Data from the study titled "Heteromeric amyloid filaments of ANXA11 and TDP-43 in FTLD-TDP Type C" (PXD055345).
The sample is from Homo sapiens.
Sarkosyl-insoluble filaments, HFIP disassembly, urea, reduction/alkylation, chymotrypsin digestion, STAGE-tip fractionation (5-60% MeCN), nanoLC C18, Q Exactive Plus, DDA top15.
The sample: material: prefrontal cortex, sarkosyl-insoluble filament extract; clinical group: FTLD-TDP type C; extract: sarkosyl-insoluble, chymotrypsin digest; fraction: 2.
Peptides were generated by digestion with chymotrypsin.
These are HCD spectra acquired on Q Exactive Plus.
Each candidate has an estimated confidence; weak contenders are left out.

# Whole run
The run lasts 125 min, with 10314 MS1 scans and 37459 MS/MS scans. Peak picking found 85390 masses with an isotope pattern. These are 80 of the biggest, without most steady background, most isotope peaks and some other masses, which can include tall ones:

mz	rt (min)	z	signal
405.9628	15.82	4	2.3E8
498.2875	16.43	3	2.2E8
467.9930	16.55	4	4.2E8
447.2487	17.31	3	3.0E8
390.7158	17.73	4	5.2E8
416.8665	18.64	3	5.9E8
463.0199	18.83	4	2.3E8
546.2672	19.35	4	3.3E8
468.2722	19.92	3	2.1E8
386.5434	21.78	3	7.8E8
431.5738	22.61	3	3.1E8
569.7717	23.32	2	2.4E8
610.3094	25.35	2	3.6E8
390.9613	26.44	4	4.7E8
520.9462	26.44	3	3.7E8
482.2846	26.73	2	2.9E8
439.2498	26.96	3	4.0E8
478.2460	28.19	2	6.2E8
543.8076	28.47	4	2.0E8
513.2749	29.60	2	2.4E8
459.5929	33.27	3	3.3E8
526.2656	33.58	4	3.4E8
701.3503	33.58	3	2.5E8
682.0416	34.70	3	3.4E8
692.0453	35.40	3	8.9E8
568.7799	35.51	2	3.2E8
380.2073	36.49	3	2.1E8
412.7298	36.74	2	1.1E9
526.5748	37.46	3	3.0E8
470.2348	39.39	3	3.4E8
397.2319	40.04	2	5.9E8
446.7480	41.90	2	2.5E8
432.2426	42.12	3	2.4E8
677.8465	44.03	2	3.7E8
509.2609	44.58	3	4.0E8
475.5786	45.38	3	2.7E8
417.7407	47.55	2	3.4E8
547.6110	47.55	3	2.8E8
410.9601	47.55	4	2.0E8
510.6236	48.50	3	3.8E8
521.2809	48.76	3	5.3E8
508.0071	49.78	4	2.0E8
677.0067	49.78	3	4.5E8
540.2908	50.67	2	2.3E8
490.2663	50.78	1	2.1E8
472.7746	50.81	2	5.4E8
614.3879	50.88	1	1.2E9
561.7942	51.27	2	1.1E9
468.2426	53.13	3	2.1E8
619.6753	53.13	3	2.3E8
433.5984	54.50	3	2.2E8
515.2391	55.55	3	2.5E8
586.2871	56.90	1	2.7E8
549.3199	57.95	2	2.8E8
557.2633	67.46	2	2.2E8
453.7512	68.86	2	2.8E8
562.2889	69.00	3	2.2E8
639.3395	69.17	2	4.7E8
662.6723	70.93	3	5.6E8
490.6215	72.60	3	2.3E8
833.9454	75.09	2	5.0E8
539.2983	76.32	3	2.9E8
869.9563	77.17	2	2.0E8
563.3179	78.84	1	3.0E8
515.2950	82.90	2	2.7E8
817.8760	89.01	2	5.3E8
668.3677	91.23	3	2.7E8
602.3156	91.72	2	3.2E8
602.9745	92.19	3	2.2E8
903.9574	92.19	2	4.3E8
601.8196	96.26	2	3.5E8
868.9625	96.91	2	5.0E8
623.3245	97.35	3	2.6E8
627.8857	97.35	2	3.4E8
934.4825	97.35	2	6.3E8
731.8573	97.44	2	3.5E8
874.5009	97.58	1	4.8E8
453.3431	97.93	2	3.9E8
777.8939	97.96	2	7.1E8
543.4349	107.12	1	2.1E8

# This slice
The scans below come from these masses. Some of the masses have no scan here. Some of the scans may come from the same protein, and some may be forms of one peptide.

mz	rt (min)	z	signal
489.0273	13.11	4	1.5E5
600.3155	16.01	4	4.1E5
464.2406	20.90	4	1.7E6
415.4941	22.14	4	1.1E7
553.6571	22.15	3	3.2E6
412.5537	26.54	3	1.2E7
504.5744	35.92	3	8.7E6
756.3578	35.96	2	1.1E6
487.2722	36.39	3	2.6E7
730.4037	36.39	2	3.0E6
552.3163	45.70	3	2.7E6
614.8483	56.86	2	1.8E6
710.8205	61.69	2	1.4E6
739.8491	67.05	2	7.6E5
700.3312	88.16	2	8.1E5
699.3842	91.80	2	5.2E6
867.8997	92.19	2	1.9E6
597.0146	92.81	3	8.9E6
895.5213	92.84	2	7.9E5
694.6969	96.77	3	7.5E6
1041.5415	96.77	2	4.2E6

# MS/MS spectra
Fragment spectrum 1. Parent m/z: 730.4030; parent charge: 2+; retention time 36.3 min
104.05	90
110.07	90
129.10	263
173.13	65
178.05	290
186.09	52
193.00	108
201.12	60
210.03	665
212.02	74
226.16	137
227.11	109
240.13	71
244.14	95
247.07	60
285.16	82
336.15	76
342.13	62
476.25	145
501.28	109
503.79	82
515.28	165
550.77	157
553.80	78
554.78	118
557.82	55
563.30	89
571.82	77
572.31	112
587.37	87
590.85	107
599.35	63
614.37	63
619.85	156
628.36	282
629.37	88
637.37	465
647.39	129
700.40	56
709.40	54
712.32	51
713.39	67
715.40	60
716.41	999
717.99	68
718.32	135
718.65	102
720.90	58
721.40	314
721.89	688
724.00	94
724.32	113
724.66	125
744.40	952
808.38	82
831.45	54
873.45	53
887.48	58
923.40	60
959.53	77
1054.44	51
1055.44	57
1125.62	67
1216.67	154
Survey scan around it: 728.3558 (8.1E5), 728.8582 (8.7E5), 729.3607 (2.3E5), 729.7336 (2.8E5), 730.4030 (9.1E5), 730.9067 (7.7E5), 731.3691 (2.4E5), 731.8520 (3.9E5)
ID: SRKEKDERILW
Estimated confidence: 0.99
Other possibilities: none found
Assigned peaks:
mz,ion
227.11,b2-NH3
244.14,b2
501.28,b4
515.28,b8++
563.30,b9-NH3++
571.82,b9++
587.37,y4
619.85,b10-NH3++
628.36,b10++
629.37,b5
716.41,y5
721.40,precursor-H2O++
721.89,precursor-NH3++
744.40,b6
873.45,b7
959.53,y7
1216.67,y9

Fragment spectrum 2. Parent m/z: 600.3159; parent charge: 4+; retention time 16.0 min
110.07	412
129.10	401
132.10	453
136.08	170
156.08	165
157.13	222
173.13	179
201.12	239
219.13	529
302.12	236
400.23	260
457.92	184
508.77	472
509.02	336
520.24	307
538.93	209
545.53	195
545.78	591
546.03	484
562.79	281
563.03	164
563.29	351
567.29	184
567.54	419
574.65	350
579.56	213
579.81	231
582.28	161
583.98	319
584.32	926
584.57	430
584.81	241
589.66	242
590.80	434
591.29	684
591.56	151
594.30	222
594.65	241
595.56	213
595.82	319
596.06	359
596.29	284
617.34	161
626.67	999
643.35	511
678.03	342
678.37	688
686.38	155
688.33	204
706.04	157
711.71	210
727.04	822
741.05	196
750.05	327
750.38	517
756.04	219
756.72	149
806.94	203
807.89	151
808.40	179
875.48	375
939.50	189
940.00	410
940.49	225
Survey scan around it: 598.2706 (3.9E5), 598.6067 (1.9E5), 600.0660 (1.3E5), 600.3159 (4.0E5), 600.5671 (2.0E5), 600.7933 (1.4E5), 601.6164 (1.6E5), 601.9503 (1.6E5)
ID: RKDKDKKNRSDIGAHQPGM(+15.99)SL via the M+1 peak
Estimated confidence: 0.75
Other possibilities: RKDKDKKNRSDIGAHQP(+15.99)GMSL via the M+1 peak 0.15
Assigned peaks, taking the likeliest candidate:
mz,ion
110.07,Imm-H
132.10,y1
201.12,y2-H2O
219.13,y2
302.12,internal-PGM(+15.99)
400.23,b3
457.92,b11+++
520.24,y5
583.98,b15+++
584.32,b15+++ isotope
595.56,precursor-H2O++++
595.82,precursor-NH3++++
626.67,b16+++
643.35,b5
678.03,b18+++
678.37,b18+++ isotope
686.38,b11++
727.04,b19+++
756.04,b20+++
806.94,b14++
875.48,b15++
939.50,b16++
940.00,b16++ isotope

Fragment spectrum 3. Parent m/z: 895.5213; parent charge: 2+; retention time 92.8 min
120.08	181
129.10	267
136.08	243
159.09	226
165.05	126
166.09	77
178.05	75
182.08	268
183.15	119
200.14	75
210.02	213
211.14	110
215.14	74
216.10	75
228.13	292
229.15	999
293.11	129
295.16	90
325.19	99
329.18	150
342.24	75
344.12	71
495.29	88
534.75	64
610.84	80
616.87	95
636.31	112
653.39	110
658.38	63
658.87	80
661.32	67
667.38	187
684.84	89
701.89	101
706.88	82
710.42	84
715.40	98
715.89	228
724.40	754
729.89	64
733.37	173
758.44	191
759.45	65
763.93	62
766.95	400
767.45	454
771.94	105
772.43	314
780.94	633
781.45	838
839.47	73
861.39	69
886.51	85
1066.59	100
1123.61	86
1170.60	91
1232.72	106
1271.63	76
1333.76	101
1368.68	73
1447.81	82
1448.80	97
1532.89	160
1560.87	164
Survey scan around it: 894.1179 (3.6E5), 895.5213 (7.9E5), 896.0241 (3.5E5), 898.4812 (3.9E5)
ID: INTPRKEGGLGPLNIPL via the M+1 peak
Estimated confidence: 0.99
Other possibilities: none found
Assigned peaks:
mz,ion
200.14,a2
211.14,y2-H2O
216.10,internal-NT
228.13,b2
229.15,y2
325.19,internal-PLN
329.18,b3
342.24,y3
610.84,b12++
658.38,b13-H2O++
658.87,b13-NH3++
667.38,b13++
715.40,b14-H2O++
715.89,b14-NH3++
724.40,b14++
771.94,b15-H2O++
772.43,b15-NH3++
780.94,b15++
781.45,b15++ isotope
839.47,b7
886.51,precursor-NH3++
1066.59,b10
1123.61,b11
1333.76,b13
1447.81,b14
1448.80,b14 isotope
1532.89,a15
1560.87,b15

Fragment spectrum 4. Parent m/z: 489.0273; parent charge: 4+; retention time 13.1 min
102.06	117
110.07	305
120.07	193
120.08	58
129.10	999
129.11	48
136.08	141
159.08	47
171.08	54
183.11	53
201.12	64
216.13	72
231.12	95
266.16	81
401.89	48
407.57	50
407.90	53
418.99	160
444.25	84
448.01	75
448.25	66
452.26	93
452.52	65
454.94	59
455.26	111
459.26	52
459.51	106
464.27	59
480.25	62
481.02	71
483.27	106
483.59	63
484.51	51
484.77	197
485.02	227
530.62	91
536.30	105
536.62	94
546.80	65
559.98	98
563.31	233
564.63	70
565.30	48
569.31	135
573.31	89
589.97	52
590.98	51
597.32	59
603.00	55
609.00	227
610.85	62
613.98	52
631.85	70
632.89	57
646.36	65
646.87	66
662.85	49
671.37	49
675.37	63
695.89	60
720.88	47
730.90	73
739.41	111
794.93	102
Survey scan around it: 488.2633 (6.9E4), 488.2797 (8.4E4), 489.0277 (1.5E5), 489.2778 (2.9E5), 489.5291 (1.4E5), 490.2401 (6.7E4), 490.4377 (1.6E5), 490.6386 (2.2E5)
ID: KHKVAQKREDAVSKEVT
Estimated confidence: 0.99
Other possibilities: none found
Assigned peaks:
mz,ion
102.06,y1-H2O
110.07,Imm-H
120.07,y1
129.11,Imm-R
201.12,y2-H2O
266.16,b2
407.57,b10+++
407.90,b10+++ isotope
444.25,internal-VSKE
464.27,b12+++
484.77,precursor-NH3++++
485.02,precursor-NH3++++ isotope
563.31,y5
609.00,y16+++
610.85,b10++
646.36,b11++
695.89,b12++
730.90,y13++
739.41,b13++

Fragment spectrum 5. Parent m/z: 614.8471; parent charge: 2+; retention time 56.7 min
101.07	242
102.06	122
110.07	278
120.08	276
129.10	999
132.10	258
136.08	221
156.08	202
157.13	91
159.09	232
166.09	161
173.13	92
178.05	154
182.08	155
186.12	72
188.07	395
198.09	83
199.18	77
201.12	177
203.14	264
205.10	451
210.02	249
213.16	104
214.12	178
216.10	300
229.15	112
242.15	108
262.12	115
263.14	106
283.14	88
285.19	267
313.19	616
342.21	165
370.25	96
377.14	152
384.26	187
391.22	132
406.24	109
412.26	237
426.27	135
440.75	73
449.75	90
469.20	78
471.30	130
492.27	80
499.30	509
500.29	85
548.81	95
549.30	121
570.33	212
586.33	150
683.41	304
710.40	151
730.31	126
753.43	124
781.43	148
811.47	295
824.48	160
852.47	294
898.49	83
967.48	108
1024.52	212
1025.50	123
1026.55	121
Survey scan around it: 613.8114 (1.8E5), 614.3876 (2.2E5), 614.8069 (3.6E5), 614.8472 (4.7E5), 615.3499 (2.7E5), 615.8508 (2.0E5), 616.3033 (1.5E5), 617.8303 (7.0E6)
ID: KAAVEALQSQAL
Estimated confidence: 0.99
Other possibilities: none found
Assigned peaks:
mz,ion
101.07,Imm-Q
102.06,Imm-E
132.10,y1
203.14,y2
242.15,internal-AAV
313.19,y3-H2O
342.21,b7++
370.25,b4
406.24,b8++
440.75,b9-H2O++
449.75,b9++
499.30,b5
549.30,b11++
570.33,b6
683.41,b7
811.47,b8
898.49,b9
1026.55,b10

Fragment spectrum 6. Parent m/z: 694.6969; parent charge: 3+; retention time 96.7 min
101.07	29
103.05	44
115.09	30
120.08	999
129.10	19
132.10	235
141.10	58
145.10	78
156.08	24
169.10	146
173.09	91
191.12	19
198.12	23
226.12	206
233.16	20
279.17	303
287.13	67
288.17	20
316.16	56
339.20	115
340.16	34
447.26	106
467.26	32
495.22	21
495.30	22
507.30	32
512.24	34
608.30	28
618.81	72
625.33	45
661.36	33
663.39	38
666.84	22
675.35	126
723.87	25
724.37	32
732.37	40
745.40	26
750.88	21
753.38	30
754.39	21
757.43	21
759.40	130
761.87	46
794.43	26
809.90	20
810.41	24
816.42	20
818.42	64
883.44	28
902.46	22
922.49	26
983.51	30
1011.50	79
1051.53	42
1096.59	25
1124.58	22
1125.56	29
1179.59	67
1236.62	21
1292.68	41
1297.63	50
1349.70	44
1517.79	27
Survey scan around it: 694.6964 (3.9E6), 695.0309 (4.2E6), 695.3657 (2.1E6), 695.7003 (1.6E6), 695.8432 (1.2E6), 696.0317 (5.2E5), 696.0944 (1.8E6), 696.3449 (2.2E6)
ID: TANPQLQEQMRPQLPAFL
Estimated confidence: 0.99
Other possibilities: none found
Assigned peaks:
mz,ion
101.07,Imm-Q
120.08,Imm-F
132.10,y1
141.10,internal-PA-CO
145.10,a2
169.10,internal-PA
173.09,b2
198.12,internal-PQ-CO
226.12,internal-PQ
279.17,y2
287.13,b3
316.16,internal-PAF
339.20,internal-PQL
340.16,internal-NPQ
447.26,y4
467.26,internal-PQLQ
495.22,b5-NH3
495.30,internal-RPQL
512.24,b5
608.30,b6-NH3
625.33,b6
761.87,b13++
809.90,b14-NH3++
810.41,b14-NH3++ isotope
818.42,b14++
902.46,b16++
1297.63,b11

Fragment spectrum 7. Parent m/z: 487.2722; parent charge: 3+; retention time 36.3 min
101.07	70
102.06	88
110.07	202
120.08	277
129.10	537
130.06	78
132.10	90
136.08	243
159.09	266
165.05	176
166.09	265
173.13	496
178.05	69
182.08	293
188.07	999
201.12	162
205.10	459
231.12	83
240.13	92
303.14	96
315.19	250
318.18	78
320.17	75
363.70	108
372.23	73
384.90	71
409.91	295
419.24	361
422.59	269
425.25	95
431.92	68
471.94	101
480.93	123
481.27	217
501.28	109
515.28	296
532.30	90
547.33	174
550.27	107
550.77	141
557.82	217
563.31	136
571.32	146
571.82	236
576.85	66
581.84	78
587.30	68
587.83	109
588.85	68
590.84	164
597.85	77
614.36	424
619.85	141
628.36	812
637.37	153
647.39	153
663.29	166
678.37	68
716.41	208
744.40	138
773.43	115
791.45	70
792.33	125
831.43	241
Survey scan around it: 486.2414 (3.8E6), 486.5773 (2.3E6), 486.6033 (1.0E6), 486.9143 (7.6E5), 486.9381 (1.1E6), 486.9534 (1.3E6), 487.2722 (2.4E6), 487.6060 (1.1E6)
Same neutral mass as scan 1, at another charge and at about the same time. Shared peaks include scan 1's b4, b6, b8++, b9++, b10++ and y5.
ID: SRKEKDERILW
Estimated confidence: 0.99
Other possibilities: none found
Assigned peaks:
mz,ion
102.06,Imm-E
159.09,Imm-W
205.10,y1
315.19,b5++
318.18,y2
363.70,b6-H2O++
481.27,precursor-H2O+++
501.28,b4
515.28,b8++
563.31,b9-NH3++
571.82,b9++
619.85,b10-NH3++
628.36,b10++
678.37,y10-NH3++
716.41,y5
744.40,b6
831.43,y6

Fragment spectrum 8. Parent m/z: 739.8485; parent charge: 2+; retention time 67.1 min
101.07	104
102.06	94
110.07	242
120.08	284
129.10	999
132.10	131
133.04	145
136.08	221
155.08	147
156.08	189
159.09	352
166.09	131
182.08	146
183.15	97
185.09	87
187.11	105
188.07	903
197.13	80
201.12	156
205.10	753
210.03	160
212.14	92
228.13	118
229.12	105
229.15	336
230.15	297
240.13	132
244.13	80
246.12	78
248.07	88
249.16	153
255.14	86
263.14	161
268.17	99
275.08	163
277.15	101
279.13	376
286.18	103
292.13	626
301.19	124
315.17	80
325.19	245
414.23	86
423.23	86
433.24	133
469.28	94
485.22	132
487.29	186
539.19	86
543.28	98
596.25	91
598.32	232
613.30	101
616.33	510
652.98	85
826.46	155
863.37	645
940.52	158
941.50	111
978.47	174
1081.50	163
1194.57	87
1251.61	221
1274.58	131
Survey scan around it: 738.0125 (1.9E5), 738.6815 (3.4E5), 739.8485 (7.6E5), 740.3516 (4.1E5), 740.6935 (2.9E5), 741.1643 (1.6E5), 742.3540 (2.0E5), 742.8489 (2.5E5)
ID: TKASVEPLNC(+57.02)SSW
Estimated confidence: 0.99
Other possibilities: none found
Assigned peaks:
mz,ion
102.06,Imm-E
133.04,Imm-C(cam)
159.09,Imm-W
205.10,y1
212.14,b2-H2O
230.15,b2
292.13,y2
301.19,b3
325.19,internal-PLN
469.28,b5-H2O
487.29,b5
539.19,y4
598.32,b6-H2O
616.33,b6
826.46,b8
863.37,y7

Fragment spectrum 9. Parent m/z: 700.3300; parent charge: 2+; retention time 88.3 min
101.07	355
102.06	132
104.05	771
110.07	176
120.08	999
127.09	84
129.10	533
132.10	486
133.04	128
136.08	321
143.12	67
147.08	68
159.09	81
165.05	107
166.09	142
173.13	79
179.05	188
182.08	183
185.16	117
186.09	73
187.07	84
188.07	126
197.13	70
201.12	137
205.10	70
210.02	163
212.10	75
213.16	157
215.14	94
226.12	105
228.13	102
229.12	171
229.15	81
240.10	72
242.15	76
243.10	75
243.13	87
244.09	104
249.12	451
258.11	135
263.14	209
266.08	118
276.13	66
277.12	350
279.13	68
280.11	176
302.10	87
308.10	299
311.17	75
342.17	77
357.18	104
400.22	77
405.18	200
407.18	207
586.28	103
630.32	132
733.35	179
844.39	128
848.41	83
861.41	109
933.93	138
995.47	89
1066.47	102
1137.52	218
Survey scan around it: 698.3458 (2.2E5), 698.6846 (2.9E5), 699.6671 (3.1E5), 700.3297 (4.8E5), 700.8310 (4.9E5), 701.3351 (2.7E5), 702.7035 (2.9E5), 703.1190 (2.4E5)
ID: FEQFGKVDDAML
Estimated confidence: 0.99
Other possibilities: none found
Assigned peaks:
mz,ion
101.07,Imm-Q
102.06,Imm-E
104.05,Imm-M
120.08,Imm-F
132.10,y1
249.12,a2
263.14,y2
277.12,b2
302.10,internal-DDA
400.22,internal-GKVD
405.18,b3
848.41,y8
995.47,y9
1066.47,b9
1137.52,b10

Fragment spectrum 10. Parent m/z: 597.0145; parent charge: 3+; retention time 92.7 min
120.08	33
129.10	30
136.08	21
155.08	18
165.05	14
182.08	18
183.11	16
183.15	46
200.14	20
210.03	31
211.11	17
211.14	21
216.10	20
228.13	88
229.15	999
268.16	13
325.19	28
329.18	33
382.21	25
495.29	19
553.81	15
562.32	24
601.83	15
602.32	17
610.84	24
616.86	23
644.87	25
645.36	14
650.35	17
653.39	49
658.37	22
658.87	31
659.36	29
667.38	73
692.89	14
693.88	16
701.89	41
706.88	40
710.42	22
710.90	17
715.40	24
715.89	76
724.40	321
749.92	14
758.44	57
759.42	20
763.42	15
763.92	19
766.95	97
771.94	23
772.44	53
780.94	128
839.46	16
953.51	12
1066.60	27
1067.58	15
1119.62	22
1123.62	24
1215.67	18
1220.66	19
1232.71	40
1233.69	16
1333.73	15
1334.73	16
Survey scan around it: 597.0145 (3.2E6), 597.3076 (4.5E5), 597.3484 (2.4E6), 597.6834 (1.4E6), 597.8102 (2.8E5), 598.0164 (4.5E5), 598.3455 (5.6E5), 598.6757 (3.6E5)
ID: INTPRKEGGLGPLNIPL
Estimated confidence: 0.99
Other possibilities: none found
Assigned peaks:
mz,ion
155.08,internal-GP
200.14,a2
211.11,b2-NH3
211.14,y2-H2O
216.10,internal-NT
228.13,b2
229.15,y2
268.16,internal-LGP
325.19,internal-PLN
329.18,b3
382.21,internal-GPLN
562.32,b11++
601.83,b12-H2O++
602.32,b12-NH3++
610.84,b12++
658.37,b13-H2O++
658.87,b13-NH3++
667.38,b13++
715.40,b14-H2O++
715.89,b14-NH3++
724.40,b14++
771.94,b15-H2O++
772.44,b15-NH3++
780.94,b15++
839.46,b7
953.51,b9
1066.60,b10
1123.62,b11
1220.66,b12

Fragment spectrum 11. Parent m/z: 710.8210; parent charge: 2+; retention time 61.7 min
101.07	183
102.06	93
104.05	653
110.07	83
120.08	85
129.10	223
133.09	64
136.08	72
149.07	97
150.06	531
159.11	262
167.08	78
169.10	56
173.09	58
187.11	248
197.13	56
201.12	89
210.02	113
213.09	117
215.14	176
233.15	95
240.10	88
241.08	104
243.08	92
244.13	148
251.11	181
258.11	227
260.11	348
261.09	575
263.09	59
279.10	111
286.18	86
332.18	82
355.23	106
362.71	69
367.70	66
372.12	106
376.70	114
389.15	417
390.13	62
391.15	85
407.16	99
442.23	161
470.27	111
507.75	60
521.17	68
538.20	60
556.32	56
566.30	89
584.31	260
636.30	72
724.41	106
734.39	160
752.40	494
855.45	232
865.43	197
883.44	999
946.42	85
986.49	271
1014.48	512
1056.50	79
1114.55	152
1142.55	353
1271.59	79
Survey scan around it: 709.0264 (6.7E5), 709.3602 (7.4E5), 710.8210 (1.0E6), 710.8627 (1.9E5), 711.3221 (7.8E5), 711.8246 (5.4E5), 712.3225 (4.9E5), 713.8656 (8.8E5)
ID: EIARNPAMMQEM
Estimated confidence: 0.50
Other possibilities: ELARNPAMMQEM 0.50
Assigned peaks, taking the likeliest candidate:
mz,ion
101.07,Imm-Q
102.06,a1
104.05,Imm-M
150.06,y1
169.10,internal-PA
215.14,a2
240.10,internal-QE-H2O
258.11,internal-QE
260.11,internal-MQ
261.09,y2-H2O
263.09,internal-MM
279.10,y2
286.18,a3
332.18,b6-H2O++
367.70,b7-H2O++
376.70,b7++
389.15,y3-H2O
390.13,y3-NH3
391.15,internal-MMQ
407.16,y3
442.23,b8++
470.27,b4
507.75,b9++
521.17,y4-NH3
538.20,y4
556.32,a5
566.30,b5-H2O
584.31,b5
636.30,b11++
724.41,a7
734.39,b7-H2O
752.40,b7
855.45,a8
865.43,b8-H2O
883.44,b8
986.49,a9
1014.48,b9
1114.55,a10
1142.55,b10
1271.59,b11

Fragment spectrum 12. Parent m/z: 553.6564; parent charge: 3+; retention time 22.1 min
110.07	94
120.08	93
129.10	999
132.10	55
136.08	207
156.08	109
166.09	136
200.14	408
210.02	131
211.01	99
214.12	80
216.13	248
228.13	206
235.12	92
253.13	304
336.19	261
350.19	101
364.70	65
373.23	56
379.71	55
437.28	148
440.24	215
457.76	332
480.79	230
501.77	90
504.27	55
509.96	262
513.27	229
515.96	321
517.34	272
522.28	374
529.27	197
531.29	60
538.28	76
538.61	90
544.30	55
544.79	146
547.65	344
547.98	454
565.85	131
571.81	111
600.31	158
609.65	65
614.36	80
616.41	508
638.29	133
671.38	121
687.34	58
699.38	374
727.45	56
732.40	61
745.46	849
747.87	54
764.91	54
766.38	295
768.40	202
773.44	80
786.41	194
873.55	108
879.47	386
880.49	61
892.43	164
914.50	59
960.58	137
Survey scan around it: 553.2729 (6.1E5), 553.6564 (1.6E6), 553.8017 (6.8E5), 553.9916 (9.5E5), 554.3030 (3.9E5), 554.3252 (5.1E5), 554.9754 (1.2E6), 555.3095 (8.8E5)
ID: KREDAVSKEVTRKL
Estimated confidence: 0.99
Other possibilities: none found
Assigned peaks:
mz,ion
132.10,y1
200.14,y3-NH3++
216.13,internal-SK
350.19,b6++
373.23,y6++
437.28,y7++
457.76,b8++
480.79,y8++
513.27,b9-H2O++
517.34,y4
522.28,b9++
529.27,b4
547.65,precursor-H2O+++
547.98,precursor-NH3+++
565.85,y10++
571.81,b10++
600.31,b5
616.41,y5
671.38,a6
699.38,b6
727.45,y6-H2O
745.46,y6
768.40,b7-H2O
786.41,b7
873.55,y7
914.50,b8
960.58,y8

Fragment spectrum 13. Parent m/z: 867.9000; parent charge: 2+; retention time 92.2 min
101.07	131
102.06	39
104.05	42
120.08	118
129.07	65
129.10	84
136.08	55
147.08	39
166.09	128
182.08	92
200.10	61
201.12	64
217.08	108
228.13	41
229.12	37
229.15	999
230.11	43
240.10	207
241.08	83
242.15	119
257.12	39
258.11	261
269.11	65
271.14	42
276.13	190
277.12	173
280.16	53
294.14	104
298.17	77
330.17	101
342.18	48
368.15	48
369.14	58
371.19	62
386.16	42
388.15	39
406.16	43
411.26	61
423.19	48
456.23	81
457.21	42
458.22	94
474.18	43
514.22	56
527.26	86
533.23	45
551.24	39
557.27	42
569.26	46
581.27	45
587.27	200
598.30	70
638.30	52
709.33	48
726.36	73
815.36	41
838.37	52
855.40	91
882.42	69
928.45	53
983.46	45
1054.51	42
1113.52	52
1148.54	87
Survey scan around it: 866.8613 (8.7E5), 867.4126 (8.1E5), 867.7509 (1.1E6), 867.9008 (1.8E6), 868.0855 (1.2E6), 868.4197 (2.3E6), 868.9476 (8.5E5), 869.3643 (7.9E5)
ID: TDIQEPMLNAAQEQF
Estimated confidence: 0.99
Other possibilities: none found
Assigned peaks:
mz,ion
101.07,Imm-Q
102.06,Imm-E
104.05,Imm-M
120.08,Imm-F
166.09,y1
217.08,b2
257.12,internal-NAA
271.14,internal-AAQ
276.13,y2-H2O
277.12,y2-NH3
294.14,y2
330.17,b3
342.18,internal-PML
368.15,internal-QEQ-H2O
371.19,internal-IQE
386.16,internal-QEQ
406.16,y3-NH3
423.19,y3
456.23,internal-PMLN
458.22,b4
527.26,internal-PMLNA
533.23,y4-H2O
551.24,y4
569.26,b5-H2O
587.27,b5
598.30,internal-PMLNAA
815.36,b7
928.45,b8
1113.52,b10
1148.54,y10

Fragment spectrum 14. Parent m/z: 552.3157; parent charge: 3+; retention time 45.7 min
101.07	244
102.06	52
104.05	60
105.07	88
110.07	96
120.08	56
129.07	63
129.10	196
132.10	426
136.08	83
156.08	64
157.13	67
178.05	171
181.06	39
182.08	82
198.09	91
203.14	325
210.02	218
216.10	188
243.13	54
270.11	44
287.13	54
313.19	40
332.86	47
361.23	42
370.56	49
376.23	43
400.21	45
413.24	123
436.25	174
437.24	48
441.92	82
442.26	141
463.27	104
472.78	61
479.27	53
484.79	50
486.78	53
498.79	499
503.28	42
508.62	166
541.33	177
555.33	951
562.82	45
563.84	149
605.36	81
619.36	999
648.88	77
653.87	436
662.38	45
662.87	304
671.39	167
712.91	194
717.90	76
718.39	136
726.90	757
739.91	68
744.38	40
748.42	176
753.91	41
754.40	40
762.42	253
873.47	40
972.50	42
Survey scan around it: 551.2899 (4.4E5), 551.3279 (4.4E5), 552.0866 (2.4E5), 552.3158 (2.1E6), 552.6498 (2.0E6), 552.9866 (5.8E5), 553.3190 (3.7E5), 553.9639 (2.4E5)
Compared with scan 5, this peptide measures about 426.25 Da heavier. Recurring here: that scan's y1 and y2. Moved by the same mass, divided by the ion's charge: that scan's b7++ to 555.33 (b10++ here), b8++ to 619.36 (b11++ here), b9++ to 662.87 (b12++ here), b11++ to 762.42 (b14++ here).
ID: NRRKAAVEALQSQAL
Estimated confidence: 0.99
Other possibilities: none found
Assigned peaks:
mz,ion
101.07,Imm-Q
102.06,Imm-E
132.10,y1
198.09,internal-QS-H2O
203.14,y2
216.10,internal-QS
287.13,internal-SQA
313.19,y3-H2O
463.27,b8++
498.79,b9++
555.33,b10++
619.36,b11++
653.87,b12-H2O++
662.87,b12++
717.90,b13-H2O++
718.39,b13-NH3++
726.90,b13++
753.91,b14-NH3++
762.42,b14++

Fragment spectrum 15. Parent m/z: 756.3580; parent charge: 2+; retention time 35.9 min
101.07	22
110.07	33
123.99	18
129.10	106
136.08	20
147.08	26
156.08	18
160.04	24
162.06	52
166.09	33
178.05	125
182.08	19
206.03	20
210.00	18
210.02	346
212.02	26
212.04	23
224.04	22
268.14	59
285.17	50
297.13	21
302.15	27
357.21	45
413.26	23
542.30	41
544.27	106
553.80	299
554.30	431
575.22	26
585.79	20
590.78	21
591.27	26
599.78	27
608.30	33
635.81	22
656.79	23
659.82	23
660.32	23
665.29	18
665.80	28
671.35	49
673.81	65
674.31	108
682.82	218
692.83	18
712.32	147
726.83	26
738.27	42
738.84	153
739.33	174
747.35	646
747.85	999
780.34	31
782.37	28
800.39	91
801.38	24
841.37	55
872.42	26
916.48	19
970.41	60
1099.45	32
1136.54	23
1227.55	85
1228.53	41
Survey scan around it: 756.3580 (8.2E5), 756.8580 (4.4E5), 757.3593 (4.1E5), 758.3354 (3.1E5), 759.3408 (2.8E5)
ID: QRKEEEMRQMF
Estimated confidence: 0.99
Other possibilities: none found
Assigned peaks:
mz,ion
101.07,a1
166.09,y1
268.14,b2-NH3
285.17,b2
297.13,y2
413.26,b3
542.30,b4
544.27,b8++
599.78,b9-NH3++
608.30,b9++
671.35,b5
673.81,b10++
712.32,y5
747.35,precursor-H2O++
747.85,precursor-NH3++
782.37,b6-H2O
800.39,b6
841.37,y6
970.41,y7
1099.45,y8
1227.55,y9

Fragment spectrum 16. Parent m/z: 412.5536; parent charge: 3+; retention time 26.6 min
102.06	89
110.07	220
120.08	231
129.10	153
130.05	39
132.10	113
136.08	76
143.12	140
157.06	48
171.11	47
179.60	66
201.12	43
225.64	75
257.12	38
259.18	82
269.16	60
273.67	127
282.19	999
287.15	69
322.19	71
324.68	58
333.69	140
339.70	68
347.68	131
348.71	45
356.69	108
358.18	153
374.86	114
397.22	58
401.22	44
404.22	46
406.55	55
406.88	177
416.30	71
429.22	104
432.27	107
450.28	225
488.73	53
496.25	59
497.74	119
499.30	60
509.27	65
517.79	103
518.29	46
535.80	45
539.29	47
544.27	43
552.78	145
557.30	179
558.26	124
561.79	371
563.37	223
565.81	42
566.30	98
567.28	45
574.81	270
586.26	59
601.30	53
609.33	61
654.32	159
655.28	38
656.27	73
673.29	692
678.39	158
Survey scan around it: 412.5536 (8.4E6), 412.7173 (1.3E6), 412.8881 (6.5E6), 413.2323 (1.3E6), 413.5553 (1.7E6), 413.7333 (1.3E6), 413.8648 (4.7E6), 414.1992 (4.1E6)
ID: SNRAEDFRKL
Estimated confidence: 0.99
Other possibilities: none found
Assigned peaks:
mz,ion
102.06,Imm-E
120.08,Imm-F
132.10,y1
179.60,b3++
273.67,y4-NH3++
282.19,y4++
339.70,y5++
358.18,b3
404.22,y6++
406.55,precursor-H2O+++
406.88,precursor-NH3+++
416.30,y3
429.22,b4
432.27,internal-FRK
488.73,b8++
509.27,y8-NH3++
517.79,y8++
544.27,b9-NH3++
552.78,b9++
558.26,b5
563.37,y4
565.81,y9-H2O++
566.30,y9-NH3++
574.81,y9++
655.28,b6-H2O
656.27,b6-NH3
673.29,b6
678.39,y5

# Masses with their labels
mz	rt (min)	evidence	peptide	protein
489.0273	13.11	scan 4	KHKVAQKREDAVSKEVT	SSR3
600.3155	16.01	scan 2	RKDKDKKNRSDIGAHQPGM(+15.99)SL via the M+1 peak (site uncertain)	SEPTIN8
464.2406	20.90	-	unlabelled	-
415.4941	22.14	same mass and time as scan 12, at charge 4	KREDAVSKEVTRKL	SSR3
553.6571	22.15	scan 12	KREDAVSKEVTRKL	SSR3
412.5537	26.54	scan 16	SNRAEDFRKL	PRDX2
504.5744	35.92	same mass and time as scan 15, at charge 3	QRKEEEMRQMF	SEPTIN8
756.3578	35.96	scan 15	QRKEEEMRQMF	SEPTIN8
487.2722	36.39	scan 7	SRKEKDERILW	SSR3
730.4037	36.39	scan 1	SRKEKDERILW	SSR3
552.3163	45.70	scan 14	NRRKAAVEALQSQAL	SEPTIN8
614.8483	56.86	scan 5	KAAVEALQSQAL	SEPTIN8
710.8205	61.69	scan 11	EIARNPAMMQEM (I or L uncertain)	UBQLN2 (or a close relative)
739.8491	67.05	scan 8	TKASVEPLNC(+57.02)SSW	SEPTIN8
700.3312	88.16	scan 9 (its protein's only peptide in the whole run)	FEQFGKVDDAML	MSI1 (rests on one peptide)
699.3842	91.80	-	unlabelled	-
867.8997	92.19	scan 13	TDIQEPMLNAAQEQF	UBQLN2
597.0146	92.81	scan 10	INTPRKEGGLGPLNIPL	PRDX2
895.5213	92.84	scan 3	INTPRKEGGLGPLNIPL via the M+1 peak	PRDX2
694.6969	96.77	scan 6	TANPQLQEQMRPQLPAFL	UBQLN2
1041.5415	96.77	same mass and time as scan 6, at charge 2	TANPQLQEQMRPQLPAFL	UBQLN2

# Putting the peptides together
- Scans 1, 4, 7 and 12: 3 peptides of Translocon-associated protein subunit gamma (SSR3, Q9UNL2). These scans cover residues 85-104 and 113-123 of its 185 residues.
- Scans 2, 5, 8, 14 and 15: 5 peptides of Septin-8 (SEPTIN8, Q92599). These scans cover residues 338-348, 399-413, 422-442 and 450-462 of its 483 residues.
- Scans 3, 10 and 16: 2 peptides of Peroxiredoxin-2 (PRDX2, P32119). These scans cover residues 59-68 and 87-103 of its 198 residues.
- Scans 6, 11 and 13: 3 peptides of Ubiquilin-2 (UBQLN2, Q9UHD9). These scans cover residues 236-247, 273-287 and 417-434 of its 624 residues. 1 of the peptides could also come from a close relative.